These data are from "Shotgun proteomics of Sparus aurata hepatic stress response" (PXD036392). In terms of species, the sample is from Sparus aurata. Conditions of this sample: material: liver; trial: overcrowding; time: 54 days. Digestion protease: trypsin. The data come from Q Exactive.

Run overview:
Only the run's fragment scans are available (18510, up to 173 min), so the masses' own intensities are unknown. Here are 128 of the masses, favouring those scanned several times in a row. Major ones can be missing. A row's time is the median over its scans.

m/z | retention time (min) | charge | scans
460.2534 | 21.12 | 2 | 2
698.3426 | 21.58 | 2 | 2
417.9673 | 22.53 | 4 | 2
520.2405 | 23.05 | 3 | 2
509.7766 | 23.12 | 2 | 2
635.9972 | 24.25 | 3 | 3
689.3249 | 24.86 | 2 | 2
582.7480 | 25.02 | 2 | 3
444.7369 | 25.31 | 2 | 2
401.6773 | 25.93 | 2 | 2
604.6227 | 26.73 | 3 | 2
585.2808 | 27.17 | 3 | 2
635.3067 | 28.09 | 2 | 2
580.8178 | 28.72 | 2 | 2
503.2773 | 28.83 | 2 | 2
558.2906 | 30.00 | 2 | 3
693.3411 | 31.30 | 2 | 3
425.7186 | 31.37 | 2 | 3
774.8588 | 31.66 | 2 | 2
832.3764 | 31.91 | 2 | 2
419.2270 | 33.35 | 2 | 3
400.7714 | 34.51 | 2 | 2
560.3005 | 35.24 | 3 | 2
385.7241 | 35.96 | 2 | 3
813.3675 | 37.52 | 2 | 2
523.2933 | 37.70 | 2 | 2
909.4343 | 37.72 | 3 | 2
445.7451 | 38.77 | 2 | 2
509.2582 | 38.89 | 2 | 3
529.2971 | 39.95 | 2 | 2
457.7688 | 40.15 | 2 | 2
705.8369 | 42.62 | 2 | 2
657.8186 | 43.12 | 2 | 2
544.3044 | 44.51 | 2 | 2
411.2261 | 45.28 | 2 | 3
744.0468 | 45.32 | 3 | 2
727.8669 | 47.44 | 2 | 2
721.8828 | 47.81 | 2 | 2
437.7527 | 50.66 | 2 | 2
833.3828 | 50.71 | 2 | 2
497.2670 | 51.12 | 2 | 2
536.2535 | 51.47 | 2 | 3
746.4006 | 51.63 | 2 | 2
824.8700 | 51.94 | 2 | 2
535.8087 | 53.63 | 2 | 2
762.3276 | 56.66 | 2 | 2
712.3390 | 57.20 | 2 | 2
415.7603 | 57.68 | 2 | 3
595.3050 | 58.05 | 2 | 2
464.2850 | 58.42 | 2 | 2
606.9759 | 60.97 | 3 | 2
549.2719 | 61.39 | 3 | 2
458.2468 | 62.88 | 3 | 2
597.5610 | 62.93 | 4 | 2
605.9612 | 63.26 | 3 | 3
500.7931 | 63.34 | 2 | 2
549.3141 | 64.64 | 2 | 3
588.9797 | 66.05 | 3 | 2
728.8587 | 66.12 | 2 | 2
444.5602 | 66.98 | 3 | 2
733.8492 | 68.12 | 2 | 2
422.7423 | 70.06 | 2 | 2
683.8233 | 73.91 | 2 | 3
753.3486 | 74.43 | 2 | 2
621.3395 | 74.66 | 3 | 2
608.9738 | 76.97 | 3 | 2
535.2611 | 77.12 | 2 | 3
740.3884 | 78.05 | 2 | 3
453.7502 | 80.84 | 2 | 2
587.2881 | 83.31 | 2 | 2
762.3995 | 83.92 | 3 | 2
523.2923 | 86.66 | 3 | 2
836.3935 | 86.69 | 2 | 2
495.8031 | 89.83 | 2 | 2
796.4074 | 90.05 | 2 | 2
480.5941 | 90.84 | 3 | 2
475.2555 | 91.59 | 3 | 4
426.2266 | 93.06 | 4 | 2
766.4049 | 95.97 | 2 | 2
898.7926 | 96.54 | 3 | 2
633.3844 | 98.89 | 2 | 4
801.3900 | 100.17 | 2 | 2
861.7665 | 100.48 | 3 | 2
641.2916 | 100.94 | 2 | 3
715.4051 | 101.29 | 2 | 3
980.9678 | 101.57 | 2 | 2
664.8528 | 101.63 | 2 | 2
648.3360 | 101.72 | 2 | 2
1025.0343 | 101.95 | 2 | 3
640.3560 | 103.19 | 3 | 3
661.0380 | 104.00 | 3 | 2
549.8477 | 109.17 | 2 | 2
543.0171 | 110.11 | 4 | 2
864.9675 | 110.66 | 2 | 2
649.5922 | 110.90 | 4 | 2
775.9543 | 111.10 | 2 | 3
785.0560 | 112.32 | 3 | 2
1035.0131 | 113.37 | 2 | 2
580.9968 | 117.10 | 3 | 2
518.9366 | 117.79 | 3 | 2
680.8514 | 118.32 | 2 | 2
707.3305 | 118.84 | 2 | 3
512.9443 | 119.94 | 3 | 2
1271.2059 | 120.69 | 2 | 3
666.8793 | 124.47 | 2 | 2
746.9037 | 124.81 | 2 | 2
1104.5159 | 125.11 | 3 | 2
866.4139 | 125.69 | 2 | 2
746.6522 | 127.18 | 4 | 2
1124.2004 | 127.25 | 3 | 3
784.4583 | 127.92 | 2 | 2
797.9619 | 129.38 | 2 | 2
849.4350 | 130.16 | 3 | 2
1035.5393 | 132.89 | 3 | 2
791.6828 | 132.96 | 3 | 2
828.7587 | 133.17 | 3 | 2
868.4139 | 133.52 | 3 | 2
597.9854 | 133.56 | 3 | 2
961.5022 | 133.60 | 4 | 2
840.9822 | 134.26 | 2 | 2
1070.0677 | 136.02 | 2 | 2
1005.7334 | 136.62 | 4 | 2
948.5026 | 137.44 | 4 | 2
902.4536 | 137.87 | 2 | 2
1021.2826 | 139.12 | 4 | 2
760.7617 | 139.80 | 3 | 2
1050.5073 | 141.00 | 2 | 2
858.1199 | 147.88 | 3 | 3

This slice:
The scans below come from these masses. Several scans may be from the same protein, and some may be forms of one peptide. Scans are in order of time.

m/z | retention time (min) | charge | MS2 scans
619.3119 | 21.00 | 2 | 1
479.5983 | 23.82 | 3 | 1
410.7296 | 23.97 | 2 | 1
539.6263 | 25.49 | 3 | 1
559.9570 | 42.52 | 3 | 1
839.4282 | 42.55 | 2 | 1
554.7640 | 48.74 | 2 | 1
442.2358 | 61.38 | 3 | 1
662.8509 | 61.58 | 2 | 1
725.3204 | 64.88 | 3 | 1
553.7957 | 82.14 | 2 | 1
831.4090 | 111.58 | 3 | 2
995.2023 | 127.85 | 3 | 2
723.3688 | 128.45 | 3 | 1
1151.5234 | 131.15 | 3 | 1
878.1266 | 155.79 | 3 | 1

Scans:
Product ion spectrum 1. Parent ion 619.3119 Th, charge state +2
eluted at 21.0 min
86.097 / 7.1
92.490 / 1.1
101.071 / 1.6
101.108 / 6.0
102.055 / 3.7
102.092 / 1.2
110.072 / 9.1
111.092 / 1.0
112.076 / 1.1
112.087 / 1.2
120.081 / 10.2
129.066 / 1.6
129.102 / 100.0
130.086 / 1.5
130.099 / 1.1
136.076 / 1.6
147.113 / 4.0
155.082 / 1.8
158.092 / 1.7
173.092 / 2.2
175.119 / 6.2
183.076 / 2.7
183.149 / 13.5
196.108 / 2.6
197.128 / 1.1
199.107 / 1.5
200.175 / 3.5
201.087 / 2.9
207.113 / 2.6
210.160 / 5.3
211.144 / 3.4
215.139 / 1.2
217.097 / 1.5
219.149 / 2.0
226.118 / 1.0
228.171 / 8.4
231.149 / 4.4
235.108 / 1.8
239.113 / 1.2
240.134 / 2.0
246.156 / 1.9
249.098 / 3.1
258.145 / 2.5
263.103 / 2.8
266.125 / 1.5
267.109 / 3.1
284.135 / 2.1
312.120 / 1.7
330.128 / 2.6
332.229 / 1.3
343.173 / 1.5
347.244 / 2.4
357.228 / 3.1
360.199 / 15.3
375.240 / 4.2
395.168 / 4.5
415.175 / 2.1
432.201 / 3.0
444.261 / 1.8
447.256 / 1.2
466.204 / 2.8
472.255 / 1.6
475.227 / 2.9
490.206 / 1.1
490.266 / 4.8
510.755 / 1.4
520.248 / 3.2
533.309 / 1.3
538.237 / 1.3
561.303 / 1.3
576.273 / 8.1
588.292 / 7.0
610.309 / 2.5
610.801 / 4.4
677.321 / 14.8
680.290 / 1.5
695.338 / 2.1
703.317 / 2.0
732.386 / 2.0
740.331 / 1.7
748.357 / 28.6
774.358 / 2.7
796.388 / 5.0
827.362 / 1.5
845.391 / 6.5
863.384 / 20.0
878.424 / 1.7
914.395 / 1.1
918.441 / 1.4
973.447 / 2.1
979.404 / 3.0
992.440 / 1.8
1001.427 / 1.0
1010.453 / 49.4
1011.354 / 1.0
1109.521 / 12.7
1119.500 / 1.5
Ion assignments:
101.108	a(1)+
112.087	immonium R-NH3
120.081	immonium F
155.082	AT-H2O internal
158.092	y(1)-NH3+
173.092	AT internal
175.119	y(1)+
200.175	a(2)+
210.160	b(2)-H2O+
211.144	b(2)-NH3+
228.171	b(2)+
235.108	FD-CO internal
246.156	y(2)+
263.103	FD internal
343.173	y(3)-NH3+
347.244	a(3)+
357.228	b(3)-H2O+
360.199	y(3)+
375.240	b(3)+
472.255	b(4)-H2O+
475.227	y(4)+
490.266	b(4)+
533.309	a(5)+
561.303	b(5)+
576.273	y(5)+
610.309	precursor-H2O++
610.801	precursor-NH3++
677.321	y(6)+
748.357	y(7)+
863.384	y(8)+
878.424	b(8)+
992.440	y(9)-H2O+
1010.453	y(9)+
1109.521	y(10)+
Top hit: KVFDATTDNAR [secure, 99%]
Source protein: Keratin 18a, tandem duplicate 1 (LOC115585319, A0A671U6B7) (or a close relative)
Probable co-eluting peptide: EAEITTM[Oxidation]DGKK (2+, m/z 619.80): y(1)+ 147.113, b(2)+ 201.087, b(3)+ 330.128, y(3)+ 332.229, y(4)+ 447.256, y(6)+ 695.338, y(7)+ 796.388

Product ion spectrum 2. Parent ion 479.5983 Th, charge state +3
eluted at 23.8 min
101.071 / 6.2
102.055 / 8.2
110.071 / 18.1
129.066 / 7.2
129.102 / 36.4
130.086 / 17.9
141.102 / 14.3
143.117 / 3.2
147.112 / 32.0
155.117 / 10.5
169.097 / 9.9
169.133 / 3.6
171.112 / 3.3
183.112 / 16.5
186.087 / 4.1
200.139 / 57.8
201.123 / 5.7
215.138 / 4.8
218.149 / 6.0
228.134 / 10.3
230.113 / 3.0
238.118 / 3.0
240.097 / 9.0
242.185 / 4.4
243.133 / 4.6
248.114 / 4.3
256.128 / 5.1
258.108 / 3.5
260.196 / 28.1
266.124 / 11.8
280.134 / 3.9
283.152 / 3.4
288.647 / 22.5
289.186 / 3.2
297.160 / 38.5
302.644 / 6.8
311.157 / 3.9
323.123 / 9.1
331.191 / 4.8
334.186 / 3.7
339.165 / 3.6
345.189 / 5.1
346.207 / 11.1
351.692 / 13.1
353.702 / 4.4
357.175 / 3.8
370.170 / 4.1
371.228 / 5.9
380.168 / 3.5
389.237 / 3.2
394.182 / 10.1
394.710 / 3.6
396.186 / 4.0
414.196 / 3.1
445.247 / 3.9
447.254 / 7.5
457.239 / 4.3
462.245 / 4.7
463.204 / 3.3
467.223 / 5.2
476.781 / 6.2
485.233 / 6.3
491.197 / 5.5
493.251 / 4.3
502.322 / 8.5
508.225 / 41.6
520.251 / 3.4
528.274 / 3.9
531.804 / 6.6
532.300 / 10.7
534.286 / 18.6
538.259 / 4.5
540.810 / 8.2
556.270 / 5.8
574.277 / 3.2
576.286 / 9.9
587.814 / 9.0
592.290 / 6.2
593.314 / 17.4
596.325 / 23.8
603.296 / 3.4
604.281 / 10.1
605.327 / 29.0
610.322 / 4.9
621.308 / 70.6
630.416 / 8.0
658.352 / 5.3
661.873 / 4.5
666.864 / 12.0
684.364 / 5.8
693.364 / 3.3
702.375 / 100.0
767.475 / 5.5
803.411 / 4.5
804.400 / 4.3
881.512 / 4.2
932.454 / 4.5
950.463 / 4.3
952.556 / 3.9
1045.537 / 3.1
Ion assignments:
101.071	immonium Q
102.055	immonium E
110.071	immonium H
129.102	y(1)-H2O+
130.086	y(1)-NH3+
147.112	y(1)+
200.139	a(2)+
228.134	b(2)+
242.185	y(2)-H2O+
260.196	y(2)+
339.165	b(3)-H2O+
357.175	b(3)+
371.228	y(3)-H2O+
389.237	y(3)+
457.239	a(4)+
467.223	b(4)-H2O+
476.781	y(8)++
485.233	b(4)+
502.322	y(4)+
528.274	a(5)+
531.804	y(9)-H2O++
532.300	y(9)-NH3++
538.259	b(5)-H2O+
540.810	y(9)++
556.270	b(5)+
596.325	y(10)-H2O++
605.327	y(10)++
630.416	y(5)+
661.873	y(11)++
767.475	y(6)+
881.512	y(7)+
952.556	y(8)+
Top hit: NLEQANHKLEIK [secure, 99%]
Source protein: Keratin 18a, tandem duplicate 1 (LOC115585319, A0A671U6B7) (or a close relative)
Probable co-eluting peptide: GAHQNIIPASTGAAK (3+, m/z 479.26): b(2)+ 129.066, y(2)+ 218.149, b(3)+ 266.124, y(3)+ 289.186, y(4)+ 346.207, b(4)+ 394.182, y(5)+ 447.254, b(5)+ 508.225, y(6)+ 534.286, b(6)+ 621.308, y(8)+ 702.375

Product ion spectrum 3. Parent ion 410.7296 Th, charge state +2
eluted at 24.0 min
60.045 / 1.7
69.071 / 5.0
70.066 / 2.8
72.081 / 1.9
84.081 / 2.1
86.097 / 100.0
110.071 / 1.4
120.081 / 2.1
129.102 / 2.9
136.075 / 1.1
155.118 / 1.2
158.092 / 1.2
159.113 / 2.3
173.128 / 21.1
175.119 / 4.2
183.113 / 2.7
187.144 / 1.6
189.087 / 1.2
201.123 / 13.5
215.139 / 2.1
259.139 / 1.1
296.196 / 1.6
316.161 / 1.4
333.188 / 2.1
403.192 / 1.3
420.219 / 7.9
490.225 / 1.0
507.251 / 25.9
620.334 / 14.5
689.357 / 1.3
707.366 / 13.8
Ion assignments:
60.045	immonium S
86.097	immonium L/I
158.092	y(1)-NH3+
173.128	a(2)+
175.119	y(1)+
183.113	b(2)-H2O+
201.123	b(2)+
259.139	y(2)-NH3+
296.196	b(3)-H2O+
316.161	y(3)-NH3+
333.188	y(3)+
403.192	y(4)-NH3+
420.219	y(4)+
490.225	y(5)-NH3+
507.251	y(5)+
620.334	y(6)+
689.357	y(7)-H2O+
707.366	y(7)+
Top hit: ISISSGTR [secure, 99%]
Source protein: Keratin 18a, tandem duplicate 1 (LOC115585319, A0A671U6B7) (or a close relative)

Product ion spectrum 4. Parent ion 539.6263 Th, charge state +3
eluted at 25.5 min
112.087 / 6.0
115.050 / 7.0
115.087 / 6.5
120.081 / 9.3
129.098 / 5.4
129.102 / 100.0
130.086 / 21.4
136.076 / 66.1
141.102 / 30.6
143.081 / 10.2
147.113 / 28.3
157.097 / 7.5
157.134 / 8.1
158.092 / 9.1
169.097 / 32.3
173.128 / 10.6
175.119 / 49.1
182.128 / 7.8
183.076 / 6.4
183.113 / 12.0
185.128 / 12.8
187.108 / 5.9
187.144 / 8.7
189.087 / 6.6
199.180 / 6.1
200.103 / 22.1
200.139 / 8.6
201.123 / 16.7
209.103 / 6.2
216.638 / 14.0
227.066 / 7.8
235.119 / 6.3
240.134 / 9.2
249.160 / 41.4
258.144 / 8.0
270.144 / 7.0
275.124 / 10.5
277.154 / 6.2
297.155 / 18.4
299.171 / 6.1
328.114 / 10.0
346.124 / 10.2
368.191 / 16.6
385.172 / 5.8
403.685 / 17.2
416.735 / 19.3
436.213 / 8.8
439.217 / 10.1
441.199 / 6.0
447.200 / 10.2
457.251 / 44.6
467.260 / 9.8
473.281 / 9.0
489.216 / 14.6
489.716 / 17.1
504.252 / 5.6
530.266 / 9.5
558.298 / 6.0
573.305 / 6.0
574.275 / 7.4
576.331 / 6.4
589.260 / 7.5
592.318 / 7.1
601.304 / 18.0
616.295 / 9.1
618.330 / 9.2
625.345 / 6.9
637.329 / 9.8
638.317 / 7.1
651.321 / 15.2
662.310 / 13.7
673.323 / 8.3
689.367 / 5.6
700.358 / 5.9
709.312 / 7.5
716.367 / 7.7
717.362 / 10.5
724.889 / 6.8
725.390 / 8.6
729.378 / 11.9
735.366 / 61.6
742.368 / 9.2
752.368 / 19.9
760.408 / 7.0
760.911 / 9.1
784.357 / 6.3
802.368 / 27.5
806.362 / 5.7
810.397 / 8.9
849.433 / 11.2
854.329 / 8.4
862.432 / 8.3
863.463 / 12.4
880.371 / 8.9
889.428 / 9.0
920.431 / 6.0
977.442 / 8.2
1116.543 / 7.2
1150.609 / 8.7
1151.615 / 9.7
Ion assignments:
129.102	y(1)-H2O+
130.086	y(1)-NH3+
136.076	immonium Y
141.102	a(2)+
147.113	y(1)+
169.097	b(2)+
240.134	b(3)+
258.144	y(2)-H2O+
297.155	PAQ internal
299.171	AQV internal
368.191	b(4)+
439.217	y(3)+
467.260	b(5)+
589.260	PAQYE internal
625.345	y(11)++
637.329	b(7)-H2O+
638.317	y(5)+
689.367	y(12)++
717.362	y(6)-H2O+
724.889	y(13)++
725.390	y(13)++ isotope
735.366	y(6)+
760.408	y(14)++
760.911	y(14)++ isotope
863.463	y(7)+
1150.609	y(10)+
1151.615	y(10)+ isotope
Top hit: PAAQVSTVKPAQYEK [secure, 99%]
Source protein: Calpastatin (cast, A0A671UB59)

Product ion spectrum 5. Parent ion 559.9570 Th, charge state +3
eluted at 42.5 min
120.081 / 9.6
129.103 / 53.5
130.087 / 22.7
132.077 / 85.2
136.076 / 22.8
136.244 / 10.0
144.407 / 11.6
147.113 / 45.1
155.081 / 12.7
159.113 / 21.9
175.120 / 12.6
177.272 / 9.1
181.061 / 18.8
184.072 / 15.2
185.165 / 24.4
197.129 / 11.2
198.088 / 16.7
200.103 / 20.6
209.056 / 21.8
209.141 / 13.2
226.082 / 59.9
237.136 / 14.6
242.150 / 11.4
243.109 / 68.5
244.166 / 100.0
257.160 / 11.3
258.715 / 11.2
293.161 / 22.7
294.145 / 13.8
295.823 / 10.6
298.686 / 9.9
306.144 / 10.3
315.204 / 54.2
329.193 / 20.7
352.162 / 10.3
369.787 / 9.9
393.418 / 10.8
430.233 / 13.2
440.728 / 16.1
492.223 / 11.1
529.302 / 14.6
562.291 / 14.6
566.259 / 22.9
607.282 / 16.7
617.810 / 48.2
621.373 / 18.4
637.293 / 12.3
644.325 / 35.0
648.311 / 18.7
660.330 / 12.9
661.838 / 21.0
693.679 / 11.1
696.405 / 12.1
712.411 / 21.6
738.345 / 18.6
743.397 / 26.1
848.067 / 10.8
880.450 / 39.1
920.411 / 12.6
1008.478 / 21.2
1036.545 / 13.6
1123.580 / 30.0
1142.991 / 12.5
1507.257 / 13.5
Ion assignments:
129.103	y(1)-H2O+
130.087	y(1)-NH3+
147.113	y(1)+
200.103	AQ internal
209.141	VH-CO internal
226.082	b(2)-NH3+
237.136	VH internal
242.150	QI internal
243.109	b(2)+
244.166	y(2)+
315.204	y(3)+
352.162	HVD internal
430.233	y(4)+
440.728	y(8)++
529.302	y(5)+
562.291	y(11)++
617.810	y(12)-NH3++
644.325	y(6)+
661.838	y(13)++
743.397	y(7)+
880.450	y(8)+
1036.545	y(10)+
1123.580	y(11)+
Top hit: NQIAQSGVHVDVDAPK [secure, 99%]
Source protein: Keratin 18a, tandem duplicate 1 (LOC115585319, A0A671U6B7) (or a close relative)

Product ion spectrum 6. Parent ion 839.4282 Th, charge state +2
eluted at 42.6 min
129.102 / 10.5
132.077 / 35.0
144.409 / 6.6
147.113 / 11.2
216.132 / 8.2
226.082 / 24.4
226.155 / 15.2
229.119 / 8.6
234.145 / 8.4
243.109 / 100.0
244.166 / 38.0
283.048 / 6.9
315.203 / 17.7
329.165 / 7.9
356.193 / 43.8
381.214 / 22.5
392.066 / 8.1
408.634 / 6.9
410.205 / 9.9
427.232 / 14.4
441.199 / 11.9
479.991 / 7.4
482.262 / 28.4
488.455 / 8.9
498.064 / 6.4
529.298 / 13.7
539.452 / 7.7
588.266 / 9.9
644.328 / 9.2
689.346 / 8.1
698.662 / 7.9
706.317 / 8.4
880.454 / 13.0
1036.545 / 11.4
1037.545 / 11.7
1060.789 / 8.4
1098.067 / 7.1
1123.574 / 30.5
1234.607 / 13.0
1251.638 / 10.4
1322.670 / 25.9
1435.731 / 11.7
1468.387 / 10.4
The same neutral mass as scan 5, in a different charge state and at about the same time. Shared peaks include scan 5's y(1)+, y(2)+, y(3)+, y(5)+, y(6)+, y(8)+, y(10)+ and y(11)+.
Ion assignments:
129.102	y(1)-H2O+
147.113	y(1)+
226.082	b(2)-NH3+
226.155	y(2)-H2O+
243.109	b(2)+
244.166	y(2)+
315.203	y(3)+
356.193	b(3)+
410.205	b(4)-NH3+
427.232	b(4)+
529.298	y(5)+
644.328	y(6)+
880.454	y(8)+
1036.545	y(10)+
1037.545	y(10)+ isotope
1123.574	y(11)+
1234.607	y(12)-NH3+
1251.638	y(12)+
1322.670	y(13)+
Top hit: NQIAQSGVHVDVDAPK [secure, 99%]
Source protein: Keratin 18a, tandem duplicate 1 (LOC115585319, A0A671U6B7) (or a close relative)

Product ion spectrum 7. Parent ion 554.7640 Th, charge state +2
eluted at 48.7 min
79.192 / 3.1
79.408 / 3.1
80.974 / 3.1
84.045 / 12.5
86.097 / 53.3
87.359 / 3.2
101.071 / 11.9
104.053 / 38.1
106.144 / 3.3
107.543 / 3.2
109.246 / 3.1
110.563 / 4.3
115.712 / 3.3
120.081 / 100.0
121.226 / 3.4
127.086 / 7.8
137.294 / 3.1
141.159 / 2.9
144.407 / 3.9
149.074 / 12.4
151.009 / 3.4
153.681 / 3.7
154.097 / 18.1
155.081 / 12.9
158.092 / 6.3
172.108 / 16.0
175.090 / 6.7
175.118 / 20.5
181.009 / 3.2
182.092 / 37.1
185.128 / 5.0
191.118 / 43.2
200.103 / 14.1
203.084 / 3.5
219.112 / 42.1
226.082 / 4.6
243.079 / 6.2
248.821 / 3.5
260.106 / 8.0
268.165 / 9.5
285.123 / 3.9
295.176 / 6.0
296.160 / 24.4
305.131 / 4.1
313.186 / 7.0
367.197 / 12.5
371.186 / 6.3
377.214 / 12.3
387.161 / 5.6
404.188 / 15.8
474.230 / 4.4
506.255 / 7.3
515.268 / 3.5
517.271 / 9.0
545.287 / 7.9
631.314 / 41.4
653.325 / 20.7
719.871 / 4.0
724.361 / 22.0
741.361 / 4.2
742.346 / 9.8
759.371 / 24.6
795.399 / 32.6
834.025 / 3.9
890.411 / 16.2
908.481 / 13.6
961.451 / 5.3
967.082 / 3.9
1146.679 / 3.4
Ion assignments:
84.045	immonium Q-NH3
86.097	immonium L/I
101.071	immonium Q
104.053	immonium M
120.081	immonium F
158.092	y(1)-NH3+
175.090	AM-CO internal
175.118	y(1)+
191.118	a(2)+
203.084	AM internal
219.112	b(2)+
260.106	MQ internal
371.186	y(6)-H2O++
387.161	y(3)-NH3+
404.188	y(3)+
517.271	y(4)+
631.314	y(5)+
741.361	y(6)-H2O+
742.346	y(6)-NH3+
759.371	y(6)+
890.411	y(7)+
961.451	y(8)+
Top hit: FAMQNLNDR [secure, 99%]
Source protein: Keratin 18a, tandem duplicate 1 (LOC115585319, A0A671U6B7) (or a close relative)
Probable co-eluting peptide: QAIAAFETTR (2+, m/z 554.29): b(2)+ 200.103, b(3)+ 313.186, y(3)+ 377.214, y(4)+ 506.255, y(5)+ 653.325, y(6)+ 724.361, y(7)+ 795.399, y(8)+ 908.481

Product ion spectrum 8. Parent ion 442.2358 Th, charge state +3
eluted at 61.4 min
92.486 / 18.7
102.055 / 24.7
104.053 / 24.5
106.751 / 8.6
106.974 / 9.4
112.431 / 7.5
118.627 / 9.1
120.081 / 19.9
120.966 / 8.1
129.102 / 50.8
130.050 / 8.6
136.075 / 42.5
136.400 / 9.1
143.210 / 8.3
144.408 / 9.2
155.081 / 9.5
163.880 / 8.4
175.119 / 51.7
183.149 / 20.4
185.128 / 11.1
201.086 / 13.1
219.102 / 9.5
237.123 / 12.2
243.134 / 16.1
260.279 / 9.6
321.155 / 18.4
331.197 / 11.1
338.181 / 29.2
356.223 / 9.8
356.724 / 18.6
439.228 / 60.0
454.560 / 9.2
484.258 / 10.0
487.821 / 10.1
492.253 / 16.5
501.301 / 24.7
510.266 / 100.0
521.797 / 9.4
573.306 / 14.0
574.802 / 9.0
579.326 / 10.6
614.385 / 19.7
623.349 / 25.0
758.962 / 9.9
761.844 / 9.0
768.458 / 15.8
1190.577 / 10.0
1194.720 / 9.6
Ion assignments:
102.055	immonium E
104.053	immonium M
136.075	immonium Y
175.119	y(1)+
185.128	IA internal
201.086	EA internal
243.134	LE internal
321.155	y(2)-NH3+
338.181	y(2)+
439.228	y(3)+
484.258	b(4)-H2O+
492.253	y(4)-H2O+
510.266	y(4)+
573.306	b(5)+
623.349	y(5)+
Top hit: MKLEAEIATYR [secure, 98%]
Source protein: Keratin 18a, tandem duplicate 1 (LOC115585319, A0A671U6B7) (or a close relative)

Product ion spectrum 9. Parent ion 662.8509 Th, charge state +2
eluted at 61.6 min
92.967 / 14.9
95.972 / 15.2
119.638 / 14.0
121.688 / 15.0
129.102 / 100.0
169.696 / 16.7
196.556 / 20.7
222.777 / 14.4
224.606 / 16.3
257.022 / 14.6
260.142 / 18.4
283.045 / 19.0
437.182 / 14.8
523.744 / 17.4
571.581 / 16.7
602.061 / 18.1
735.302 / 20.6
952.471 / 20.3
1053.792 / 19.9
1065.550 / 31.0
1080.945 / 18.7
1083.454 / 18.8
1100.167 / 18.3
Ion assignments:
260.142	b(2)+
952.471	y(8)+
1065.550	y(9)+
Top hit: MKLEAEIATYR [uncertain, 60%]
Source protein: Keratin 18a, tandem duplicate 1 (LOC115585319, A0A671U6B7) (or a close relative), if the peptide is right

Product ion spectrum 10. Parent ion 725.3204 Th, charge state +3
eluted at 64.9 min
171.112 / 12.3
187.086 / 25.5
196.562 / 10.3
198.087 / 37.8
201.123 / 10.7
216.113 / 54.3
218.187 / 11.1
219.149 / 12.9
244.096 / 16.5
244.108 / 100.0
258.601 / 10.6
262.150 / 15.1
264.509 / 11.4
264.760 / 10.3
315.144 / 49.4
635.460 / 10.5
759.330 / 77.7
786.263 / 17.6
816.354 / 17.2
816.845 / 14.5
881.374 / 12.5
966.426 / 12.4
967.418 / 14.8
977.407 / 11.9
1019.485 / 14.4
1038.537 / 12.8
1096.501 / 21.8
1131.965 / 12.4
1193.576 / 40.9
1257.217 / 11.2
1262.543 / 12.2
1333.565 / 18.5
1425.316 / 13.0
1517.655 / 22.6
Ion assignments:
171.112	AV internal
216.113	a(2)+
244.108	b(2)+
315.144	b(3)+
759.330	y(14)++
816.354	y(15)++
1262.543	y(11)+
1333.565	y(12)+
1517.655	y(14)+
Top hit: GWAVENPSAM[Oxidation]ACAESRFTCK [probable, 90%]
Source protein: Alcohol dehydrogenase 1 (LOC115566466, A0A671WN04)

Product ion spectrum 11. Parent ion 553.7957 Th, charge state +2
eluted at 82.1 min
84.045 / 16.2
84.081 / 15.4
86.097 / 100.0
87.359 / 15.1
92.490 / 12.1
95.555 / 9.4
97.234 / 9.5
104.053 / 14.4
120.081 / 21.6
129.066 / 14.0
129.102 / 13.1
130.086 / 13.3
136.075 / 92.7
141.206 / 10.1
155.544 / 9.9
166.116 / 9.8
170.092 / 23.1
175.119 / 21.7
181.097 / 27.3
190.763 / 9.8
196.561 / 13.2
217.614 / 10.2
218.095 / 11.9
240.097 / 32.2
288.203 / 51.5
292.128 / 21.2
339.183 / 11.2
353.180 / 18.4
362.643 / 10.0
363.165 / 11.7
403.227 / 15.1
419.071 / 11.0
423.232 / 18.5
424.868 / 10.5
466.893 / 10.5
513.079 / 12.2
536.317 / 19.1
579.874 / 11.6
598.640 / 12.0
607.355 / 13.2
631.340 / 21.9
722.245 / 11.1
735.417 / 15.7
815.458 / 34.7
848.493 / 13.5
Ion assignments:
84.045	immonium Q-NH3
86.097	immonium L/I
136.075	immonium Y
175.119	y(1)+
288.203	y(2)+
292.128	b(2)+
363.165	b(3)+
403.227	y(3)+
631.340	y(5)+
815.458	y(7)+
Top hit: YQAILDDLR [secure, 99%]
Source protein: Keratin 18a, tandem duplicate 1 (LOC115585319, A0A671U6B7) (or a close relative)

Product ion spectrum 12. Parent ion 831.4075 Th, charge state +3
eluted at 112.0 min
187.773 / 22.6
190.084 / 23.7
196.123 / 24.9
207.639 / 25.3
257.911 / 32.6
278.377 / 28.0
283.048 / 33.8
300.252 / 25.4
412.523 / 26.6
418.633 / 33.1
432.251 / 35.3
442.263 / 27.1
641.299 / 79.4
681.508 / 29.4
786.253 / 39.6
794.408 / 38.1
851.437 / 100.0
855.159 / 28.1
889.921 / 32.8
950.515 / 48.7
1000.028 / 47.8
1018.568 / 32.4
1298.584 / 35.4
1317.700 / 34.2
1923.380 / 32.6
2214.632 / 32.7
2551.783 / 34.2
Ion assignments:
641.299	b(6)+
851.437	b(8)+
950.515	b(9)+
1298.584	y(11)+
Top hit: AFHADVPLVLMNSFNTDEDTKK [uncertain, 60%]
Source protein: UTP--glucose-1-phosphate uridylyltransferase (UGP2, A0A671WT44), if the peptide is right

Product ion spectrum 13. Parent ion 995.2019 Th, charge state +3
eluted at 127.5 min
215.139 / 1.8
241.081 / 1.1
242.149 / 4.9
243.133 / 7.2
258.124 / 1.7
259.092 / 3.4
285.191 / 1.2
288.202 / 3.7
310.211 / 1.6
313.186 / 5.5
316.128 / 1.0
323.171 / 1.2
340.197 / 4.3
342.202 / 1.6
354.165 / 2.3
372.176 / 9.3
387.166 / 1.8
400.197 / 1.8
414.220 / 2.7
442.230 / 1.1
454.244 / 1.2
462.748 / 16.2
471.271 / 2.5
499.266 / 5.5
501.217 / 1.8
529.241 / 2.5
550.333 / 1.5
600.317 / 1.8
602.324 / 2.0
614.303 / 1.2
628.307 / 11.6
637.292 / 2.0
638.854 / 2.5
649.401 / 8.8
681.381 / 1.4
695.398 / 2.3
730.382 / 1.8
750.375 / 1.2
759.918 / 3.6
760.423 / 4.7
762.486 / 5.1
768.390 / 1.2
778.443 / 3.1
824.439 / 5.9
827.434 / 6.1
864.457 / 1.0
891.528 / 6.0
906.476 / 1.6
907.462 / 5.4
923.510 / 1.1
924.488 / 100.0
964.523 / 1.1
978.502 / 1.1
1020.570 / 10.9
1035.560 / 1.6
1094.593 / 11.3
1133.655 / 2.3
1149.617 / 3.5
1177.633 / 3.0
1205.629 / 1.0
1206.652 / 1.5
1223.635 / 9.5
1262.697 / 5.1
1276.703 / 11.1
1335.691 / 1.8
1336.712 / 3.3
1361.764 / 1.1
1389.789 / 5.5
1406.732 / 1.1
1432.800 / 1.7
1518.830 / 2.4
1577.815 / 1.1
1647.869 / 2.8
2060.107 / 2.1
Ion assignments:
215.139	IE-CO internal
241.081	EE-H2O internal
242.149	b(3)+
243.133	IE internal
258.124	AW internal
259.092	EE internal
285.191	a(4)+
288.202	y(2)+
310.211	PLV internal
313.186	b(4)+
316.128	WE internal
323.171	PPQ internal
340.197	PNK internal
342.202	VIE internal
354.165	IEE-H2O internal
372.176	IEE internal
387.166	AWE internal
414.220	y(7)++
462.748	y(8)++
471.271	a(5)+
499.266	b(5)+
501.217	EEIE internal
550.333	PNKPL internal
600.317	a(6)+
602.324	y(5)+
628.307	b(6)+
637.292	PPQANE internal
638.854	b(12)++
649.401	PNKPLV internal
681.381	PLVIEE internal
695.398	b(13)++
730.382	y(6)+
759.918	b(14)++
760.423	b(14)++ isotope
824.439	b(15)++
827.434	y(7)+
906.476	y(8)-H2O+
907.462	y(8)-NH3+
924.488	y(8)+
978.502	y(9)-NH3+
1094.593	y(10)+
1177.633	b(11)+
1205.629	y(11)-H2O+
1223.635	y(11)+
1276.703	b(12)+
1336.712	y(12)+
1389.789	b(13)+
1518.830	b(14)+
1647.869	b(15)+
2060.107	b(19)+
Top hit: AAVAWEPNKPLVIEEIEVAPPQANELR [secure, 99%]
Source protein: Alcohol dehydrogenase 1 (LOC115566466, A0A671WN04)

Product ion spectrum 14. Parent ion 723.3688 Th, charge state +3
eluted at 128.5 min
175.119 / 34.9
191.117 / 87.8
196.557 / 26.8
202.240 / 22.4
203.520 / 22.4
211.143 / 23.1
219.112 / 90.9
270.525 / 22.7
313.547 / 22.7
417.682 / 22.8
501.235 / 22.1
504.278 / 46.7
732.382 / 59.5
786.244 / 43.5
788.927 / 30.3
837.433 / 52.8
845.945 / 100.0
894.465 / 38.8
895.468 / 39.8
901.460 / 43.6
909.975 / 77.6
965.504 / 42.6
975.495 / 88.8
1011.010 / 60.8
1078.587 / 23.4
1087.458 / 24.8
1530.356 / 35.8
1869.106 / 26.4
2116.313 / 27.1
Ion assignments:
175.119	y(1)+
191.117	a(2)+
219.112	b(2)+
504.278	y(4)+
732.382	y(12)++
788.927	y(13)++
837.433	y(14)-NH3++
845.945	y(14)++
894.465	y(7)+
895.468	y(7)+ isotope
901.460	y(15)-NH3++
909.975	y(15)++
965.504	y(8)+
975.495	y(16)++
1011.010	y(17)++
1078.587	y(9)+
Top hit: FAMQNLNDRLANYLETVR [secure, 99%]
Source protein: Keratin 18a, tandem duplicate 1 (LOC115585319, A0A671U6B7) (or a close relative)

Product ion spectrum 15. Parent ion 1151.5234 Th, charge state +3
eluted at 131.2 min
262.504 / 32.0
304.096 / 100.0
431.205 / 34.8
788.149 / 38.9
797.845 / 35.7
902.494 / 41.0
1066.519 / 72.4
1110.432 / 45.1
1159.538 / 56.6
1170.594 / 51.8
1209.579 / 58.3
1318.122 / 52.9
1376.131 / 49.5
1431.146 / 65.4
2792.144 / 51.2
Ion assignments:
304.096	b(3)+
902.494	y(9)+
1066.519	y(20)++
1159.538	y(22)++
1170.594	y(11)+
1318.122	y(25)++
1431.146	y(27)-NH3++
Top hit: MGDASLQDSMVADGLTDAFHGYHMGITAENVAK [uncertain, 60%]
Source protein: Acetyl-CoA acetyltransferase 2 (ACAT2, A0A671V261), if the peptide is right

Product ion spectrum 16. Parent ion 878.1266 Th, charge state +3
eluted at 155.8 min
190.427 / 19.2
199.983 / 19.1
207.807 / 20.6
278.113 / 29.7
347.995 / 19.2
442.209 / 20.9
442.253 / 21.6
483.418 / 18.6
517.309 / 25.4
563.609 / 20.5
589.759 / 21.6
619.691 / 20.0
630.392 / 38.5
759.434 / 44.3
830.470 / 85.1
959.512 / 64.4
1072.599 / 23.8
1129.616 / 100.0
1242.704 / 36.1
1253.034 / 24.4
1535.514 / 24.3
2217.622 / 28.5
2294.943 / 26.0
Ion assignments:
278.113	b(2)+
517.309	y(4)+
630.392	y(5)+
759.434	y(6)+
830.470	y(7)+
959.512	y(8)+
1072.599	y(9)+
1129.616	y(10)+
1242.704	y(11)+
Top hit: YNMEVEALNNVLLGLEAELTQLR [probable, 90%]
Source protein: Keratin 18a, tandem duplicate 1 (LOC115585319, A0A671U6B7) (or a close relative)

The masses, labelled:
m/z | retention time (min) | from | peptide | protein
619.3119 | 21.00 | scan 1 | KVFDATTDNAR | Keratin 18a, tandem duplicate 1 (A0A671U6B7) (or a close relative)
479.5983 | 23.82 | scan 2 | NLEQANHKLEIK | Keratin 18a, tandem duplicate 1 (A0A671U6B7) (or a close relative)
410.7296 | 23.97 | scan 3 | ISISSGTR | Keratin 18a, tandem duplicate 1 (A0A671U6B7) (or a close relative)
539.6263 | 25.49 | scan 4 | PAAQVSTVKPAQYEK | cast
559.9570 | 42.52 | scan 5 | NQIAQSGVHVDVDAPK | Keratin 18a, tandem duplicate 1 (A0A671U6B7) (or a close relative)
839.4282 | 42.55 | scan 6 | NQIAQSGVHVDVDAPK | Keratin 18a, tandem duplicate 1 (A0A671U6B7) (or a close relative)
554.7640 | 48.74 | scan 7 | FAMQNLNDR | Keratin 18a, tandem duplicate 1 (A0A671U6B7) (or a close relative)
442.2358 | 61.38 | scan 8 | MKLEAEIATYR | Keratin 18a, tandem duplicate 1 (A0A671U6B7) (or a close relative)
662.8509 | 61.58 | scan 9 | MKLEAEIATYR (uncertain) | Keratin 18a, tandem duplicate 1 (A0A671U6B7) (or a close relative), if the peptide is right
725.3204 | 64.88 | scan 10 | GWAVENPSAM[Oxidation]ACAESRFTCK | Alcohol dehydrogenase 1 (A0A671WN04)
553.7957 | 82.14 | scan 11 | YQAILDDLR | Keratin 18a, tandem duplicate 1 (A0A671U6B7) (or a close relative)
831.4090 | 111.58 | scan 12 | AFHADVPLVLMNSFNTDEDTKK (uncertain) | UGP2, if the peptide is right
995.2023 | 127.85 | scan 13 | AAVAWEPNKPLVIEEIEVAPPQANELR | Alcohol dehydrogenase 1 (A0A671WN04)
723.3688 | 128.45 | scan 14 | FAMQNLNDRLANYLETVR | Keratin 18a, tandem duplicate 1 (A0A671U6B7) (or a close relative)
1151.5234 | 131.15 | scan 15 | MGDASLQDSMVADGLTDAFHGYHMGITAENVAK (uncertain) | ACAT2, if the peptide is right
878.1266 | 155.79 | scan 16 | YNMEVEALNNVLLGLEAELTQLR | Keratin 18a, tandem duplicate 1 (A0A671U6B7) (or a close relative)

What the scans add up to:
- Scans 1, 2, 3, 5, 6, 7, 8, 11, 14 and 16: 9 peptides of Keratin 18a, tandem duplicate 1 (LOC115585319, A0A671U6B7). These scans cover residues 42-49, 83-112, 130-138, 140-150, 227-242, 332-354 and 372-382 of its 427 residues. Scan 9 may belong here too.
- Scans 10 and 13: 2 peptides of Alcohol dehydrogenase 1 (LOC115566466, A0A671WN04). These scans cover residues 12-38 and 116-135 of its 398 residues.